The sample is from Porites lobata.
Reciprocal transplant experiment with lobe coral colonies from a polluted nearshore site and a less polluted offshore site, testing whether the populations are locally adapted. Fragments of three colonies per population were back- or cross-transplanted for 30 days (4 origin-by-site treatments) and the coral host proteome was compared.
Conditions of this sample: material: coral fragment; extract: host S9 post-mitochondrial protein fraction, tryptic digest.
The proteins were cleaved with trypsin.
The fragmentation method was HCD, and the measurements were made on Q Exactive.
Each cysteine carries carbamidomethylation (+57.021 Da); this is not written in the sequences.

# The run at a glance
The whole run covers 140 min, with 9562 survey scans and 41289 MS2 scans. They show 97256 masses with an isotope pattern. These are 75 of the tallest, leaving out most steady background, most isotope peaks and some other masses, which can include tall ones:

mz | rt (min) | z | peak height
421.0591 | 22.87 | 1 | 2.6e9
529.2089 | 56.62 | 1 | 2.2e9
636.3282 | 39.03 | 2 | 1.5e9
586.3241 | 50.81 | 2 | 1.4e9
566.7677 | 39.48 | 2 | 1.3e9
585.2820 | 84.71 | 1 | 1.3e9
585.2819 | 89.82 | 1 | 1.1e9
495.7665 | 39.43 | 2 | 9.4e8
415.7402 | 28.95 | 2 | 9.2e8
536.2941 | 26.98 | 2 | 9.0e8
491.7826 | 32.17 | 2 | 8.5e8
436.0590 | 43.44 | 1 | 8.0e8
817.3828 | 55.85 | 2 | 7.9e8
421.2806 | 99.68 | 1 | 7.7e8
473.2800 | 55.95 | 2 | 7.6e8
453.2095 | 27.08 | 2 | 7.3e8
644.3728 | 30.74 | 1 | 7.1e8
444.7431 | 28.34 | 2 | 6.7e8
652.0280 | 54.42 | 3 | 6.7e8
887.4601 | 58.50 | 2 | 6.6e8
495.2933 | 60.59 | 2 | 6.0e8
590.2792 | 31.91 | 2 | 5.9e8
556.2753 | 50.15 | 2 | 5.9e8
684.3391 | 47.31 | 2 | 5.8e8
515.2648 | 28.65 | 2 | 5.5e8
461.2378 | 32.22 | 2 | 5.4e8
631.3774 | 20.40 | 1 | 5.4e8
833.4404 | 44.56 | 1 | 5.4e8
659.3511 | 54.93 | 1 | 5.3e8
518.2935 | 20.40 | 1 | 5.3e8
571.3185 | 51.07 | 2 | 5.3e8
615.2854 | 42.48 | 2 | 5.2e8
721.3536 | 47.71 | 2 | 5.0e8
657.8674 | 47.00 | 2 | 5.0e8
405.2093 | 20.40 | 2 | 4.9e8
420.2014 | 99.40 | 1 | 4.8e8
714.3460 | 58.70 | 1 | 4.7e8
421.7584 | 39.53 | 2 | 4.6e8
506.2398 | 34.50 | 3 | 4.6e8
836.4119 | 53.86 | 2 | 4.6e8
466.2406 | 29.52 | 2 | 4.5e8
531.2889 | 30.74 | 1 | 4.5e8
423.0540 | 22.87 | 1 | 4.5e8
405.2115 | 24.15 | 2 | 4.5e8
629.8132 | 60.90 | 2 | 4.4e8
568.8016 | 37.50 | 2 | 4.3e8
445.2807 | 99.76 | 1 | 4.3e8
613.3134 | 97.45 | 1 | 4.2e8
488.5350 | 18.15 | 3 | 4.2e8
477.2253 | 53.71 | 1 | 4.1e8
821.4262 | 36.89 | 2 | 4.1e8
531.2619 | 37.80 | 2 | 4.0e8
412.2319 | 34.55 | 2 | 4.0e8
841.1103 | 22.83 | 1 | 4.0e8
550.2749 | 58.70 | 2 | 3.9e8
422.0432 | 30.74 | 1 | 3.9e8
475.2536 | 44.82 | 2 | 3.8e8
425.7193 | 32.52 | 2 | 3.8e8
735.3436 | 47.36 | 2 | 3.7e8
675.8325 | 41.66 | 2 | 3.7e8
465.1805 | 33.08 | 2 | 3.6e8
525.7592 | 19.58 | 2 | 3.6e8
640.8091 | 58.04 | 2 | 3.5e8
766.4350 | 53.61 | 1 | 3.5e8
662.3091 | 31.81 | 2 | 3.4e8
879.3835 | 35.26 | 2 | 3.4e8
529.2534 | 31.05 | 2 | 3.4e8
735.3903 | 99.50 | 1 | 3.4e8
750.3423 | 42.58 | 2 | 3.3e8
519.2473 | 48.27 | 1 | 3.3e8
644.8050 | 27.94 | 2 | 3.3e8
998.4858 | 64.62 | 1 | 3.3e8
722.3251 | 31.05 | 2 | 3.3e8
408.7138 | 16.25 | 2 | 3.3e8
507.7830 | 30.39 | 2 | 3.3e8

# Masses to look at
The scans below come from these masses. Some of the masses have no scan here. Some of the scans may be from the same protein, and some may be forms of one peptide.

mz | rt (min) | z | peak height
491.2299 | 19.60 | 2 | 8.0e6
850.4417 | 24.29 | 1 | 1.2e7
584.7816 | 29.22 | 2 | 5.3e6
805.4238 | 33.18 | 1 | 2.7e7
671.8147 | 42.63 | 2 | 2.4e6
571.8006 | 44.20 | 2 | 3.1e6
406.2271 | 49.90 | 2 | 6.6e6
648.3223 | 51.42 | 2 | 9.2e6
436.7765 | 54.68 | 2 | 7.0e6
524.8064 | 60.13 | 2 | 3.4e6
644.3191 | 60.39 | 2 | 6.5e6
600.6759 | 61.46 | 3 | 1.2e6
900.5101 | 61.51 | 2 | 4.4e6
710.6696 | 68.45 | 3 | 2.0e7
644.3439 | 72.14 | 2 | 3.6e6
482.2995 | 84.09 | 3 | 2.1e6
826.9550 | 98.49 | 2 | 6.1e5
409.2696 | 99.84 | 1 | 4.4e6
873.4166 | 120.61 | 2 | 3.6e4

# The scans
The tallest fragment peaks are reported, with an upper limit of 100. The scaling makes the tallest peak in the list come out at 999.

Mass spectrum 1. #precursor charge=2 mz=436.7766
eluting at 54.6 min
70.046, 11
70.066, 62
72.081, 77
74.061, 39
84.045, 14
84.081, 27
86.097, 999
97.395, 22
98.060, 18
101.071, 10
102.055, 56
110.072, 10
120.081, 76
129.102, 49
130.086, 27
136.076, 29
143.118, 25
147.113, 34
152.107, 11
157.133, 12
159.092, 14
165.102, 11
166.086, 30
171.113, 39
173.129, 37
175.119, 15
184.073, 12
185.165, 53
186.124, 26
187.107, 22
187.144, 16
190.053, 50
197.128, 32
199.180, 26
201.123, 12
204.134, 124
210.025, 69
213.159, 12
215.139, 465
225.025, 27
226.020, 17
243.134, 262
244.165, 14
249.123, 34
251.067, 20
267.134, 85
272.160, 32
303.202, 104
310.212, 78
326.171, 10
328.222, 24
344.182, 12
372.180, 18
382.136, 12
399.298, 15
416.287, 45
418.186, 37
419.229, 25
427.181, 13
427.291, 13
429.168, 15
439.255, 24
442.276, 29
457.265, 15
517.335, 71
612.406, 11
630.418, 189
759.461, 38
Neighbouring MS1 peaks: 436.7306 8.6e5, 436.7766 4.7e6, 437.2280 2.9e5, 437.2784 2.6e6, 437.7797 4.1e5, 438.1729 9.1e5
Best match: LELTLVGK (0.99)
Labelled peaks: imm V = 72.08, imm T = 74.06, imm E-H2O = 84.05, imm K-NH3 = 84.08, imm L/I = 86.10, imm E = 102.06, y1-H2O = 129.10, y1-NH3 = 130.09, y1 = 147.11, int(LV-CO) = 185.17, y2-H2O = 186.12, y2-NH3 = 187.11, y2 = 204.13, int(LV) = 213.16, a2 = 215.14, b2 = 243.13, y3 = 303.20, int(ELT-H2O) = 326.17, a3 = 328.22, int(ELT) = 344.18, y4 = 416.29, int(LTLV) = 427.29, b4-H2O = 439.26, b4 = 457.27, y5 = 517.34, y6-H2O = 612.41, y6 = 630.42, y7 = 759.46

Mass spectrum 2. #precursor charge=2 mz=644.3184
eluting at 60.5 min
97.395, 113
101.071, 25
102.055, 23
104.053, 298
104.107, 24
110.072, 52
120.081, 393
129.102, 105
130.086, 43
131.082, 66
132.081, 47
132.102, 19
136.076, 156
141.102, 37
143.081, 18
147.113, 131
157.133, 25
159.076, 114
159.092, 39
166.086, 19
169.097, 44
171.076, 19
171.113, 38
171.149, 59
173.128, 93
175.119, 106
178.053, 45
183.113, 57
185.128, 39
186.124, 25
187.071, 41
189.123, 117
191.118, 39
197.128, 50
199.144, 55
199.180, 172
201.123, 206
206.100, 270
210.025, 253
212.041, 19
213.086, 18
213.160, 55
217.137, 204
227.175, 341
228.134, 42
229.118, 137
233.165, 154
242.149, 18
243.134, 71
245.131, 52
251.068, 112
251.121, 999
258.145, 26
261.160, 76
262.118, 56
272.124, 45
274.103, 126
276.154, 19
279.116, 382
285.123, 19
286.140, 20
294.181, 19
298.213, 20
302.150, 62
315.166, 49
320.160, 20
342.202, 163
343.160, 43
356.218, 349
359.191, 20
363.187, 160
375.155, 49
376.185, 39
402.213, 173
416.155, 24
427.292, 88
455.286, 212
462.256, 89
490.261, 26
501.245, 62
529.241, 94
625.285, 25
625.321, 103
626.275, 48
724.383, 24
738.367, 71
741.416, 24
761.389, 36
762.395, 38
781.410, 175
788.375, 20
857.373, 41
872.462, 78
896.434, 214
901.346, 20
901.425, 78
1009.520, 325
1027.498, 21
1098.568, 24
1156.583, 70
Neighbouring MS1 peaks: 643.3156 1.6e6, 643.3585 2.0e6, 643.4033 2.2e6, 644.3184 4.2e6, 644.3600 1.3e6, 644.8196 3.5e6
Best match: MFLDGVYVSEK (0.99)
Labelled peaks: imm E = 102.06, imm M = 104.05, imm F = 120.08, y1-H2O = 129.10, y1-NH3 = 130.09, imm Y = 136.08, y1 = 147.11, a2 = 251.12, y2-H2O = 258.15, int(DGV) = 272.12, y2 = 276.15, b2 = 279.12, int(LDG) = 286.14, int(GVY) = 320.16, y3 = 363.19, int(FLD) = 376.19, y4 = 462.26, y5 = 625.32, y6 = 724.38, y7 = 781.41, y8 = 896.43, y9 = 1009.52, y10 = 1156.58

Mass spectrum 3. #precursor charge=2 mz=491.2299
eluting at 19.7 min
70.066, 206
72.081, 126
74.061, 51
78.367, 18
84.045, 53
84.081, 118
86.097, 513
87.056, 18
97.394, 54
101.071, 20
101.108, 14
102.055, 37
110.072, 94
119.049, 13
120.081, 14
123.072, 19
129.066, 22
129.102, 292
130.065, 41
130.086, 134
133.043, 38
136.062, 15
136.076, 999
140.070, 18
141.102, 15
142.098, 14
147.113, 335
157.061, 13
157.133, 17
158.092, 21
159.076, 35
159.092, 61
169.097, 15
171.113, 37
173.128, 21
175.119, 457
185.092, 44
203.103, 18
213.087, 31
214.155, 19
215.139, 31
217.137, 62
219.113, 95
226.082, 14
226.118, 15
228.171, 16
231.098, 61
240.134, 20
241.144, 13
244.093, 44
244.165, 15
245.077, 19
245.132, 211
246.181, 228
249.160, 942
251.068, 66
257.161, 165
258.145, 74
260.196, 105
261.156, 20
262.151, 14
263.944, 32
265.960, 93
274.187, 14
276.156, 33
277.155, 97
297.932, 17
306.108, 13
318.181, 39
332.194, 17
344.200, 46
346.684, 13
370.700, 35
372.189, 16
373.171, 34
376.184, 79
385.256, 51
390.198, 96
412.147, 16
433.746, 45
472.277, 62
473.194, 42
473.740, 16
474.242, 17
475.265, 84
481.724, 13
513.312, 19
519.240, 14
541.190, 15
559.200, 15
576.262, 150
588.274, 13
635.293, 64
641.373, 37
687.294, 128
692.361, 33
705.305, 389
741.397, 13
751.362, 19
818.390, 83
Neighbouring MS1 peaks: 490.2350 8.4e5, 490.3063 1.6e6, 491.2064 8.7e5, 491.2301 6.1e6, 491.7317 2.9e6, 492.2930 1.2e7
Best match: YIEGENEK (0.99)
Labelled peaks: imm E-H2O = 84.05, imm K-NH3 = 84.08, imm L/I = 86.10, imm N = 87.06, imm K = 101.11, imm E = 102.06, y1-H2O = 129.10, y1-NH3 = 130.09, imm Y = 136.08, y1 = 147.11, int(EN-H2O) = 226.08, int(EN) = 244.09, a2 = 249.16, y2-H2O = 258.15, y2 = 276.16, b2 = 277.16, y3-H2O = 372.19, y3-NH3 = 373.17, y3 = 390.20, y4 = 519.24, y5 = 576.26, y6-H2O = 687.29, y6 = 705.31, y7 = 818.39

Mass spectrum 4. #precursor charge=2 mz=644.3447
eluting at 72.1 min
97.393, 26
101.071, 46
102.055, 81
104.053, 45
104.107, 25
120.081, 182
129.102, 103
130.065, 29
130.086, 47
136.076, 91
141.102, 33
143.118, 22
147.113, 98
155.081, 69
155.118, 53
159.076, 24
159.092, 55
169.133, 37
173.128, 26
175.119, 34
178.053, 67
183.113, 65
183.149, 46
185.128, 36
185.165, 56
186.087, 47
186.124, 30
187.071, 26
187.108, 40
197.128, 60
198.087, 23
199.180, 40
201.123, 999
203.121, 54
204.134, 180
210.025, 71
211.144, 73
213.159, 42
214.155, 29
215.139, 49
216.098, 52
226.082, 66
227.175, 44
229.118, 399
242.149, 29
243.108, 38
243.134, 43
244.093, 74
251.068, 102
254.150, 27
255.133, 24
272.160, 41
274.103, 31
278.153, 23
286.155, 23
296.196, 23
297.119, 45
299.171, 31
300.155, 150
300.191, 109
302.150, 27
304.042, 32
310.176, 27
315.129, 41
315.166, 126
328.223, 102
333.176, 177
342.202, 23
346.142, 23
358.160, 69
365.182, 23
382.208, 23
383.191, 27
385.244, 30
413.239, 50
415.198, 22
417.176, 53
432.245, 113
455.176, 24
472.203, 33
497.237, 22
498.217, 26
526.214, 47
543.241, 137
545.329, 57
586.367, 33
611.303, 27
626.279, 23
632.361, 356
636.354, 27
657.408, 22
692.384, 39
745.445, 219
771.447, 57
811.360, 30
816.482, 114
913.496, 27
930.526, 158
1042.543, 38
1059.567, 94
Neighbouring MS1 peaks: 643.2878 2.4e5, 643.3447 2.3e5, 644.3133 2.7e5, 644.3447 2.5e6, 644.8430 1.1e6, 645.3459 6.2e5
Best match: DLENAISLVEGK (0.99)
Labelled peaks: imm E = 102.06, y1-H2O = 129.10, y1-NH3 = 130.09, y1 = 147.11, int(EG-CO) = 159.08, int(AI) = 185.13, int(LV-CO) = 185.17, int(NA) = 186.09, y2-H2O = 186.12, int(EG) = 187.07, y2-NH3 = 187.11, a2 = 201.12, y2 = 204.13, int(LV) = 213.16, int(LE-CO) = 215.14, int(EN-CO) = 216.10, int(EN-H2O) = 226.08, b2 = 229.12, int(LE) = 243.13, int(EN) = 244.09, int(AIS-H2O) = 254.15, int(AIS) = 272.16, int(ENA-H2O) = 297.12, int(NAI) = 299.17, int(SLV) = 300.19, int(ENA) = 315.13, y3-H2O = 315.17, y3 = 333.18, int(LVE) = 342.20, b3 = 358.16, int(AISL) = 385.24, y4 = 432.25, b4-NH3 = 455.18, b4 = 472.20, b5-NH3 = 526.21, b5 = 543.24, y5 = 545.33, y6 = 632.36, y7 = 745.45, y8 = 816.48, y9-NH3 = 913.50, y9 = 930.53, y10-NH3 = 1042.54, y10 = 1059.57

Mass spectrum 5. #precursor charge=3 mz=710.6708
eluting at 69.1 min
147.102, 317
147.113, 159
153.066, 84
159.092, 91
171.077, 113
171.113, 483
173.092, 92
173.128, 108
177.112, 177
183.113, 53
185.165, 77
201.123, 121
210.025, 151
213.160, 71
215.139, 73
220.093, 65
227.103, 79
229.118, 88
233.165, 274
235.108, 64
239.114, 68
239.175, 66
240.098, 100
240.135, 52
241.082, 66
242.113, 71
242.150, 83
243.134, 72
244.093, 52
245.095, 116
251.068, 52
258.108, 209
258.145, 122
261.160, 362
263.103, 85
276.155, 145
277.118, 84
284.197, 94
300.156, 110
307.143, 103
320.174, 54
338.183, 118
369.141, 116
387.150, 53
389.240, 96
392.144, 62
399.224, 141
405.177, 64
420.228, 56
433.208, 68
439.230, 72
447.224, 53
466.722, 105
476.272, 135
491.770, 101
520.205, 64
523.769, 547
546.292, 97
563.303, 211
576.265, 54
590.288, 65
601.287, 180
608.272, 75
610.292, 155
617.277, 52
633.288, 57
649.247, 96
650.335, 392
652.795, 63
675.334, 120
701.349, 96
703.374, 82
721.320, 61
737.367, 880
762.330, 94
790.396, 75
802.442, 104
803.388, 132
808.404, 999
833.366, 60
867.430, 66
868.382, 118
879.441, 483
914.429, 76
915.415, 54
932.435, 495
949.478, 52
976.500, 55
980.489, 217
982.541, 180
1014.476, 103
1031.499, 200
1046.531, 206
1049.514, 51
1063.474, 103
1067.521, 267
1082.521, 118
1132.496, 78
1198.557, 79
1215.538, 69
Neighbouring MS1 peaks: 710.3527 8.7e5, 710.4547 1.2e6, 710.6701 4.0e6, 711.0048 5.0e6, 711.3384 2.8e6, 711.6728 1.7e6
Best match: none found

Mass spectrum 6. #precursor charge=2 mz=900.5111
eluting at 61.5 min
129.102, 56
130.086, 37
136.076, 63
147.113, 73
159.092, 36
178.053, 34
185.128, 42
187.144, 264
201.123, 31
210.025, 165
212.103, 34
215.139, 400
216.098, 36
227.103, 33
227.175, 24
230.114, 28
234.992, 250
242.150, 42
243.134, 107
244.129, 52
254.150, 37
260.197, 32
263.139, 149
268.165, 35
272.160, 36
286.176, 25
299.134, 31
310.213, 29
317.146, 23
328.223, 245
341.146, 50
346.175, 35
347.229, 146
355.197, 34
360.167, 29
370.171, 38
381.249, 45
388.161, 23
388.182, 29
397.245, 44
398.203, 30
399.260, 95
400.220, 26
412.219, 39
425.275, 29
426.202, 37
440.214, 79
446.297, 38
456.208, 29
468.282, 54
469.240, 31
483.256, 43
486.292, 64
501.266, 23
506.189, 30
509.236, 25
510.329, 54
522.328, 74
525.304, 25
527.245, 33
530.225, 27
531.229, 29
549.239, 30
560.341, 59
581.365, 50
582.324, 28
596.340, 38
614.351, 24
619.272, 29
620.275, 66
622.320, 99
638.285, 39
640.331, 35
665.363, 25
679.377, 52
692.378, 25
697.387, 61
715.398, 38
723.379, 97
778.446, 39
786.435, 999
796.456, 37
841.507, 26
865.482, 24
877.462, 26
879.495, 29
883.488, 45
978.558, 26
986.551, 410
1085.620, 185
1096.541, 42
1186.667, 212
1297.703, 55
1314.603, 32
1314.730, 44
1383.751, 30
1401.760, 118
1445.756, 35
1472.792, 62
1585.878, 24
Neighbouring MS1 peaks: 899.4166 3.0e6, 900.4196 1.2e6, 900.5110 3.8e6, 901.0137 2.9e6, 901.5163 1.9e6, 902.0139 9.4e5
Best match: TILASQTVSIPENVSIK (0.99)
Labelled peaks: y1-H2O = 129.10, y1-NH3 = 130.09, y1 = 147.11, int(LA) = 185.13, a2 = 187.14, int(TV) = 201.12, int(QT-H2O) = 212.10, b2 = 215.14, int(SQ) = 216.10, int(PE) = 227.10, int(IL) = 227.18, int(QT) = 230.11, int(LAS-H2O) = 254.15, y2 = 260.20, int(LAS) = 272.16, int(SQT-H2O) = 299.13, b3-H2O = 310.21, int(SQT) = 317.15, b3 = 328.22, int(PEN) = 341.15, y3 = 347.23, b4-H2O = 381.25, int(ASQT) = 388.18, int(VSIP) = 397.25, b4 = 399.26, int(LASQ) = 400.22, int(PENV) = 440.21, y4 = 446.30, b5-H2O = 468.28, b5 = 486.29, int(PENVS) = 527.25, y5 = 560.34, b6-H2O = 596.34, b6 = 614.35, int(PENVSI) = 640.33, y13-H2O++ = 692.38, b7-H2O = 697.39, b7 = 715.40, y7 = 786.44, b8-H2O = 796.46, b9-H2O = 883.49, y9 = 986.55, y10 = 1085.62, y11 = 1186.67, y12-NH3 = 1297.70, y12 = 1314.73, y13-H2O = 1383.75, y13 = 1401.76, y14 = 1472.79, y15 = 1585.88

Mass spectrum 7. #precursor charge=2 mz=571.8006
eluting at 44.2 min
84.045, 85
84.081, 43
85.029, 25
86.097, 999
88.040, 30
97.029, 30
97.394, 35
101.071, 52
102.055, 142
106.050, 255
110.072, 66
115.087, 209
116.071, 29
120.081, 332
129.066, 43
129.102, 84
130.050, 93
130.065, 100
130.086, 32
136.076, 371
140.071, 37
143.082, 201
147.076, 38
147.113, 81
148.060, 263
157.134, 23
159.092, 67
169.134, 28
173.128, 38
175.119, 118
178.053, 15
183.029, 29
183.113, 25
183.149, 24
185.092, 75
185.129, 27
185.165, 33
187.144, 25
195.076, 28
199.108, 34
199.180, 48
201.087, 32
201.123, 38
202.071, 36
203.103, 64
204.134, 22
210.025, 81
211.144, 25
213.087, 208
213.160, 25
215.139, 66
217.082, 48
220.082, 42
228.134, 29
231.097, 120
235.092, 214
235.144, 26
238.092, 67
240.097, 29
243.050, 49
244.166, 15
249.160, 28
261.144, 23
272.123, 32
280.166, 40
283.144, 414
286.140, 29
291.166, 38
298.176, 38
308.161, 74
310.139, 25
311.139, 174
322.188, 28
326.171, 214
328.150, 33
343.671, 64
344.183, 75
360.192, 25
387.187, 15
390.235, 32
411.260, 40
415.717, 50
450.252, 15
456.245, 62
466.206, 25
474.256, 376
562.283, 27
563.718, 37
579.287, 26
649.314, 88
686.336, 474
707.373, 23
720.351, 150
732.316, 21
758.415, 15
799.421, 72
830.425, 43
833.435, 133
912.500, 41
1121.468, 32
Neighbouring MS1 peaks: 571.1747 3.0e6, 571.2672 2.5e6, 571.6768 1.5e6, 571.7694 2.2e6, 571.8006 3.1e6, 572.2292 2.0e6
Best match: ETIIPDPTEK (0.99)
Labelled peaks: imm E-H2O = 84.05, imm K-NH3 = 84.08, imm L/I = 86.10, imm D = 88.04, a1 = 102.06, y1-H2O = 129.10, y1-NH3 = 130.09, y1 = 147.11, a2 = 203.10, b2-H2O = 213.09, b2 = 231.10, y5-H2O++ = 286.14, int(PDP) = 310.14, b3-H2O = 326.17, int(PTE) = 328.15, y6++ = 343.67, b3 = 344.18, y4-H2O = 456.25, y4 = 474.26, y6 = 686.34, y7 = 799.42, y8 = 912.50

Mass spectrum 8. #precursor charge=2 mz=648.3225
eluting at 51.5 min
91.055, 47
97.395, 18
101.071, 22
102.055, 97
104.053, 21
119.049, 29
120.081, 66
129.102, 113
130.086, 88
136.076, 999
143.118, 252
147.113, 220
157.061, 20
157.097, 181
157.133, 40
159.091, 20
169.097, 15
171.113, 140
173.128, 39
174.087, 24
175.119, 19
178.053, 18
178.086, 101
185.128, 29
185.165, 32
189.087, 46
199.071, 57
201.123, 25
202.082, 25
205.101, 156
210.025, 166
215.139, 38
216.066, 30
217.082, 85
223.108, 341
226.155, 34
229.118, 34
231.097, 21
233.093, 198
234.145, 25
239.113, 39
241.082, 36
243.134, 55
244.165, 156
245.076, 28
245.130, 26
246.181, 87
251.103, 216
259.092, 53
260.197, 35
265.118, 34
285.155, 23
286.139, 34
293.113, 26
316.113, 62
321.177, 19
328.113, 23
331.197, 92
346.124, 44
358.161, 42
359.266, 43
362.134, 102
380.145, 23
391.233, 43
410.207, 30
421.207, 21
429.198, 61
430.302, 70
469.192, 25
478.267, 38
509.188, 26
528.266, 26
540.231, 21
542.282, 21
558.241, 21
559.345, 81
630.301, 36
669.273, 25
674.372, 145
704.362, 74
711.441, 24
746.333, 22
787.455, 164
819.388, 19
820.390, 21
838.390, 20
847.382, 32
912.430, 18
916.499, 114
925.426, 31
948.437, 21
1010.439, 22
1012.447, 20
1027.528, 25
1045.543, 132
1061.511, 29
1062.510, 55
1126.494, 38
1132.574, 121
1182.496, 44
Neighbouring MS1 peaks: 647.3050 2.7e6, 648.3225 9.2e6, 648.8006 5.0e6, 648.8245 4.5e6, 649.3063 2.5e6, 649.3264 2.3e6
Best match: YSEELDEALVK (0.99)
Labelled peaks: imm E = 102.06, y1-H2O = 129.10, y1-NH3 = 130.09, imm Y = 136.08, y1 = 147.11, int(AL-CO) = 157.13, int(AL) = 185.13, int(SE-CO) = 189.09, int(SE-H2O) = 199.07, int(LD-CO) = 201.12, int(EL-CO) = 215.14, int(SE) = 217.08, a2 = 223.11, int(LD) = 229.12, int(EE-CO) = 231.10, b2-H2O = 233.09, int(EE-H2O) = 241.08, int(EL) = 243.13, int(DE) = 245.08, y2 = 246.18, b2 = 251.10, int(EE) = 259.09, int(DEA) = 316.11, int(SEE-H2O) = 328.11, int(SEE) = 346.12, int(ELD) = 358.16, y3 = 359.27, b3-H2O = 362.13, b3 = 380.15, int(LDEA) = 429.20, y4 = 430.30, b4 = 509.19, y5 = 559.35, y6 = 674.37, y7 = 787.46, y8 = 916.50, y9-H2O = 1027.53, y9 = 1045.54, y10 = 1132.57
Probably mixed in: AVNSSNM[+15.9949]WFPK (2+), giving b2 = 171.11, y2 = 244.17, b3 = 285.16, y3 = 391.23, y6 = 838.39, y7 = 925.43, y9 = 1126.49

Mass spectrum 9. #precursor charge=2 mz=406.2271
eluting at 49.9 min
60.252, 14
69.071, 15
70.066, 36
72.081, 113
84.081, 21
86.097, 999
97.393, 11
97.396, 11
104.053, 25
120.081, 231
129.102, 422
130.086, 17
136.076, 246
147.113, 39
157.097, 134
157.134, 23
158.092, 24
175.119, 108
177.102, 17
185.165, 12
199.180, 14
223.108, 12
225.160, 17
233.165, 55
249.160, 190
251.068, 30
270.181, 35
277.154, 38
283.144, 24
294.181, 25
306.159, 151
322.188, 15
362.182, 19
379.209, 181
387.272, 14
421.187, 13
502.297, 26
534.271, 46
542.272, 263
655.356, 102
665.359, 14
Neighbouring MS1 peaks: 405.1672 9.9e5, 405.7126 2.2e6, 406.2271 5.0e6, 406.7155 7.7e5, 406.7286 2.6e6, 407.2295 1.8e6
Best match: GVIYGFR (0.98)
Labelled peaks: imm V = 72.08, imm L/I = 86.10, imm F = 120.08, a2 = 129.10, imm Y = 136.08, b2 = 157.10, y1-NH3 = 158.09, y1 = 175.12, int(IY-CO) = 249.16, b3 = 270.18, int(IY) = 277.15, y2 = 322.19, y3-NH3 = 362.18, y3 = 379.21, y4 = 542.27, y5 = 655.36

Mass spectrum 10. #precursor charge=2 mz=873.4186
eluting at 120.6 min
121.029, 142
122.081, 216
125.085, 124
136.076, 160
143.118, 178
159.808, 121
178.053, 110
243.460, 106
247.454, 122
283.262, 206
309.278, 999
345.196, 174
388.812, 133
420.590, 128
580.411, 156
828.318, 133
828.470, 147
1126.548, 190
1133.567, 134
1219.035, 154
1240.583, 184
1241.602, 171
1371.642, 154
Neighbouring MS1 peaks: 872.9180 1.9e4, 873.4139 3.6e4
Best match: unassigned

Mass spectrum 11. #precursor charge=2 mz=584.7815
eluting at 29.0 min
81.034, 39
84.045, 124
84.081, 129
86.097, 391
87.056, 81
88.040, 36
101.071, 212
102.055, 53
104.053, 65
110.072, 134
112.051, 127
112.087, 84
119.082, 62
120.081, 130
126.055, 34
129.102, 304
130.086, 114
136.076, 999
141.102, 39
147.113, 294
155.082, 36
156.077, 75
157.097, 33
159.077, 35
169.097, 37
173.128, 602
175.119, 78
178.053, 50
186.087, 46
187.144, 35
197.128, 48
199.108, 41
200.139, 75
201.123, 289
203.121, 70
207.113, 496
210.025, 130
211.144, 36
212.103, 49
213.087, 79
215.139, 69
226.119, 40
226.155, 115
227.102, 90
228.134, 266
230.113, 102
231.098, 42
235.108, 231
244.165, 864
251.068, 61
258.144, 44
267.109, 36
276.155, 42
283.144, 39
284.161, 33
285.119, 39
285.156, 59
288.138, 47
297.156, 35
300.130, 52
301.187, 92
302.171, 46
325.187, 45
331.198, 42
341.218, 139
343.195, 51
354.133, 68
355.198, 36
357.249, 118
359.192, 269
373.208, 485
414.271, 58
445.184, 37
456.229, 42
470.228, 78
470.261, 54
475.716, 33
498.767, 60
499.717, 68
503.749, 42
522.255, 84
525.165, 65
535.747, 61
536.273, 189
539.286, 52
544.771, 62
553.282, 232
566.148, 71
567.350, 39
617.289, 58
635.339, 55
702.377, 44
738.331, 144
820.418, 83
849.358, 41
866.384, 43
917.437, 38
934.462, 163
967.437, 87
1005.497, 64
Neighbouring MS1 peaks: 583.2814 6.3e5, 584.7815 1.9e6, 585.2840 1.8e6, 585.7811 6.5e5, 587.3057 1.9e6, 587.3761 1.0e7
Best match: YANGQVYPEK (0.90)
Labelled peaks: imm E-H2O = 84.05, imm K-NH3 = 84.08, imm N = 87.06, imm Q = 101.07, imm E = 102.06, y1-H2O = 129.10, y1-NH3 = 130.09, imm Y = 136.08, y1 = 147.11, a2 = 207.11, b2 = 235.11, y2-H2O = 258.14, y2 = 276.16, int(GQV) = 285.16, int(NGQ) = 300.13, y3-H2O = 355.20, y3 = 373.21, y4 = 536.27, y5 = 635.34, y7 = 820.42, y8-NH3 = 917.44, y8 = 934.46, y9 = 1005.50

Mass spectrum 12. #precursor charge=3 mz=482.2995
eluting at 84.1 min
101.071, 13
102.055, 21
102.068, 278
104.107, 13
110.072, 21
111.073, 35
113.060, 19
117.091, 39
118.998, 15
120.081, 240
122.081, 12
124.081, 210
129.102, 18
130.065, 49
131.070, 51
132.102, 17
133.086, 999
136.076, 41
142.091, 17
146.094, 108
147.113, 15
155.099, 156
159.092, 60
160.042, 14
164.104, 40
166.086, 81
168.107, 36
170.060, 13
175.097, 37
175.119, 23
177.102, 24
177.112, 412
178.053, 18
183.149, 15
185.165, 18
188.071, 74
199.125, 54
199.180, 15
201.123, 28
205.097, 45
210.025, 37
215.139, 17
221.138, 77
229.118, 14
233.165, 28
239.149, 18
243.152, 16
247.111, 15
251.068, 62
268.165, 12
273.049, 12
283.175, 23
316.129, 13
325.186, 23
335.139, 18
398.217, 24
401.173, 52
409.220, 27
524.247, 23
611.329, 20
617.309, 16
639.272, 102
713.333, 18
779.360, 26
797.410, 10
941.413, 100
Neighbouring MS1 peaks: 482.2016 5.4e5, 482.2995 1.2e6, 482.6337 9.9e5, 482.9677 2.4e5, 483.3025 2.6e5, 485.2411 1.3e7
Best match: not identified

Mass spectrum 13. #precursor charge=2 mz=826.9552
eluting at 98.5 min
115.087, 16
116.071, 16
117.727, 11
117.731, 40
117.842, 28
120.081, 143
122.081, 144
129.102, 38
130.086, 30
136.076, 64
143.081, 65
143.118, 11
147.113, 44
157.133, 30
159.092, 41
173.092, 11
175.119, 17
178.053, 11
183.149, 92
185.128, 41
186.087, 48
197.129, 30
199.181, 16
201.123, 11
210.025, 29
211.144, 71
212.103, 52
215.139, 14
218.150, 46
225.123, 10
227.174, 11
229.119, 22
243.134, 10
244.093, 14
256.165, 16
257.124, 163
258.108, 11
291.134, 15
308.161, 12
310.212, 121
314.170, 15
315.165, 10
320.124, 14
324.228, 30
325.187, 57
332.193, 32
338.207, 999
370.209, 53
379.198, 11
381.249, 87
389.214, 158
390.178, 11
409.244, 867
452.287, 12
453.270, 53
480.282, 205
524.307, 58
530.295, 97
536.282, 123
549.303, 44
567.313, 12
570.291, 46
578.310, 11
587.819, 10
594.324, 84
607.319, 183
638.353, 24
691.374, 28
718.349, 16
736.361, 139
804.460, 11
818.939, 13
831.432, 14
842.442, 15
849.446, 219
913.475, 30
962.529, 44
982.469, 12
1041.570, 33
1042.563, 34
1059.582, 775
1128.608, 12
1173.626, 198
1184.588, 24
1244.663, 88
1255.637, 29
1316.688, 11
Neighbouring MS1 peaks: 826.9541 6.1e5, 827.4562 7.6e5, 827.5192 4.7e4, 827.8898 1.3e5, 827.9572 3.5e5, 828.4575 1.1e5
Best match: unidentified

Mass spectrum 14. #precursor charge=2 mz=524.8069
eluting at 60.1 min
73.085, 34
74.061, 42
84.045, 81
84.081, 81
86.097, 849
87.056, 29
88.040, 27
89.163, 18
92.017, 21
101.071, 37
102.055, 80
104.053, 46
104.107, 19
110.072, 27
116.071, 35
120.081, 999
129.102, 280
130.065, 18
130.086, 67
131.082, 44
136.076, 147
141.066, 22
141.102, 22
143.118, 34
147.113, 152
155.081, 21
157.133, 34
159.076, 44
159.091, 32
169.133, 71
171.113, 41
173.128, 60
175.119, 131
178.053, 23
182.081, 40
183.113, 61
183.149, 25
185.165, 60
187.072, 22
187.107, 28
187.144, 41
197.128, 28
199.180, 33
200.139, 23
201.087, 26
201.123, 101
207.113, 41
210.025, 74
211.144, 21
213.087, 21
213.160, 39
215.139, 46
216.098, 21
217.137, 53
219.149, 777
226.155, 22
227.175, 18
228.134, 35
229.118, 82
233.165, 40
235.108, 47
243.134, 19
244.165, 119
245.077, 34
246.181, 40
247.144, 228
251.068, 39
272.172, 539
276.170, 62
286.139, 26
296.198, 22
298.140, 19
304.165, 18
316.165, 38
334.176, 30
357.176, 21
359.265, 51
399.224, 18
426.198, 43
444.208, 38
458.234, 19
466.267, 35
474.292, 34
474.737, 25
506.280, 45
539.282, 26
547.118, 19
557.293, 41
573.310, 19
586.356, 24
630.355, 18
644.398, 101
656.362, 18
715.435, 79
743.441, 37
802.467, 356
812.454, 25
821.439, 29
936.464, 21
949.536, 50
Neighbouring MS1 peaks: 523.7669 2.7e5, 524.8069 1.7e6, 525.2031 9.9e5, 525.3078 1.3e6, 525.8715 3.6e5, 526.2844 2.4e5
Best match: VFSAGLDLVK (0.99)
Labelled peaks: imm K-NH3 = 84.08, imm L/I = 86.10, imm D = 88.04, imm F = 120.08, y1-H2O = 129.10, y1-NH3 = 130.09, int(SA-CO) = 131.08, int(SA-H2O) = 141.07, int(GL-CO) = 143.12, y1 = 147.11, int(SA) = 159.08, int(GL) = 171.11, int(LV-CO) = 185.17, int(LD-CO) = 201.12, int(FS-CO) = 207.11, int(LV) = 213.16, int(SAG) = 216.10, a2 = 219.15, int(LD) = 229.12, int(FS) = 235.11, y2 = 246.18, b2 = 247.14, int(GLD) = 286.14, b3-H2O = 316.17, b3 = 334.18, int(AGLD) = 357.18, y3 = 359.27, int(GLDL) = 399.22, y9-H2O++ = 466.27, y4 = 474.29, y6 = 644.40, y7 = 715.44, y8 = 802.47, y9 = 949.54

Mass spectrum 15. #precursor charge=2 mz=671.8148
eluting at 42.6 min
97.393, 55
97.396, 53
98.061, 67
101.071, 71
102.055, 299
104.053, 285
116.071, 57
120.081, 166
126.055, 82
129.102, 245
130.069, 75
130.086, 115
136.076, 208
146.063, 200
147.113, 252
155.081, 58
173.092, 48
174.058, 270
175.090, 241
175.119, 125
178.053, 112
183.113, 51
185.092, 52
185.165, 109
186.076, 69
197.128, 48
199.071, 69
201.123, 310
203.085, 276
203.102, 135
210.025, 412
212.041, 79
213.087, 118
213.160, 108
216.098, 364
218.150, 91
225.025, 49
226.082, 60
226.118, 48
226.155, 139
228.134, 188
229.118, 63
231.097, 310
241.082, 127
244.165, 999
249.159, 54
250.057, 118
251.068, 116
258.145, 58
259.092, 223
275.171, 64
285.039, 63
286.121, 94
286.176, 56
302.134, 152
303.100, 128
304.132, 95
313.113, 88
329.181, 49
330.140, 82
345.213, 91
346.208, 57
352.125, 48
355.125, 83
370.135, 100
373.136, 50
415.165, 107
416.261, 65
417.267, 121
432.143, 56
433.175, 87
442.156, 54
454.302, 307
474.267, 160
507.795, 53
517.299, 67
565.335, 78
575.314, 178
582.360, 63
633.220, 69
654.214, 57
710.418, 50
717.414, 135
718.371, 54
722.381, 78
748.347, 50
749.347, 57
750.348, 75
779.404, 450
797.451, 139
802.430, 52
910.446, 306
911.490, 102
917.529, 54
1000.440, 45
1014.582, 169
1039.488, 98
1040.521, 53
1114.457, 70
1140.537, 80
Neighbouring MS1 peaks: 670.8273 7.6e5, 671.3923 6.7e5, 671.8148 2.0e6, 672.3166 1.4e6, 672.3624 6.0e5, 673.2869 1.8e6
Best match: [+42.0106]-MEENSQQPLPK (0.90)
Labelled peaks: imm Q = 101.07, imm E = 102.06, imm M = 104.05, y1-H2O = 129.10, y1-NH3 = 130.09, a1 = 146.06, y1 = 147.11, b1 = 174.06, y2-H2O = 226.16, y2 = 244.17, b2 = 303.10, int(NSQ) = 330.14, int(EEN-H2O) = 355.13, int(EEN) = 373.14, b3 = 432.14, y4 = 454.30, y5-NH3 = 565.34, y5 = 582.36, b5 = 633.22, y6 = 710.42, y7 = 797.45, y8 = 911.49

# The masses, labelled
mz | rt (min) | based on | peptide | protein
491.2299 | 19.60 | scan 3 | YIEGENEK | Heme-binding protein 2 (A0ABN8NNK9)
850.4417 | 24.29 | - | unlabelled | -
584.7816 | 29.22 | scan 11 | YANGQVYPEK | thioredoxin-dependent peroxiredoxin (A0ABN8MUJ4)
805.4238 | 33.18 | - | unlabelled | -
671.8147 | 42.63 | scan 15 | [+42.0106]-MEENSQQPLPK | Nascent polypeptide-associated complex subunit alpha-like UBA domain-containing protein (A0ABN8NY27)
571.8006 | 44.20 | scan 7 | ETIIPDPTEK | thioredoxin-dependent peroxiredoxin (A0ABN8MUJ4)
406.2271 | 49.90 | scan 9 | GVIYGFR | Large ribosomal subunit protein uL6 (A0ABN8N3B2)
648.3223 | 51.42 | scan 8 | YSEELDEALVK | Heme-binding protein 2 (A0ABN8NNK9)
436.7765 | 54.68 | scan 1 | LELTLVGK | Large ribosomal subunit protein uL6 (A0ABN8N3B2)
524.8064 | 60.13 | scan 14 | VFSAGLDLVK | Enoyl-CoA hydratase (A0ABN8MV93)
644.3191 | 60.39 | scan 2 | MFLDGVYVSEK | Large ribosomal subunit protein uL6 (A0ABN8N3B2)
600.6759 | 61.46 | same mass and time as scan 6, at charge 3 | TILASQTVSIPENVSIK | Large ribosomal subunit protein uL6 (A0ABN8N3B2)
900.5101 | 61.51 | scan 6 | TILASQTVSIPENVSIK | Large ribosomal subunit protein uL6 (A0ABN8N3B2)
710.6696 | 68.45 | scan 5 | unlabelled | -
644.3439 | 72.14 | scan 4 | DLENAISLVEGK | Nascent polypeptide-associated complex subunit alpha-like UBA domain-containing protein (A0ABN8NY27)
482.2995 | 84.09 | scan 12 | unlabelled | -
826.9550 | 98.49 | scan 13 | unlabelled | -
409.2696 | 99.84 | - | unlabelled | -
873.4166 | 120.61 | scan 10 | unlabelled | -

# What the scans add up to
- Scans 1, 2, 6 and 9: 4 peptides of Large ribosomal subunit protein uL6 (PLOB_00042944, A0ABN8N3B2). These scans cover residues 3-19, 43-50, 81-87 and 171-181 of its 188 residues.
- Scans 3 and 8: 2 peptides of Heme-binding protein 2 (PLOB_00023045, A0ABN8NNK9). These scans cover residues 872-879 and 954-964 of its 1006 residues.
- Scans 4 and 15: 2 peptides of Nascent polypeptide-associated complex subunit alpha-like UBA domain-containing protein (PLOB_00031938, A0ABN8NY27). These scans cover residues 1-11 and 37-48 of its 107 residues.
- Scans 7 and 11: 2 peptides of thioredoxin-dependent peroxiredoxin (PLOB_00000507, A0ABN8MUJ4). These scans cover residues 33-42 and 230-239 of its 255 residues.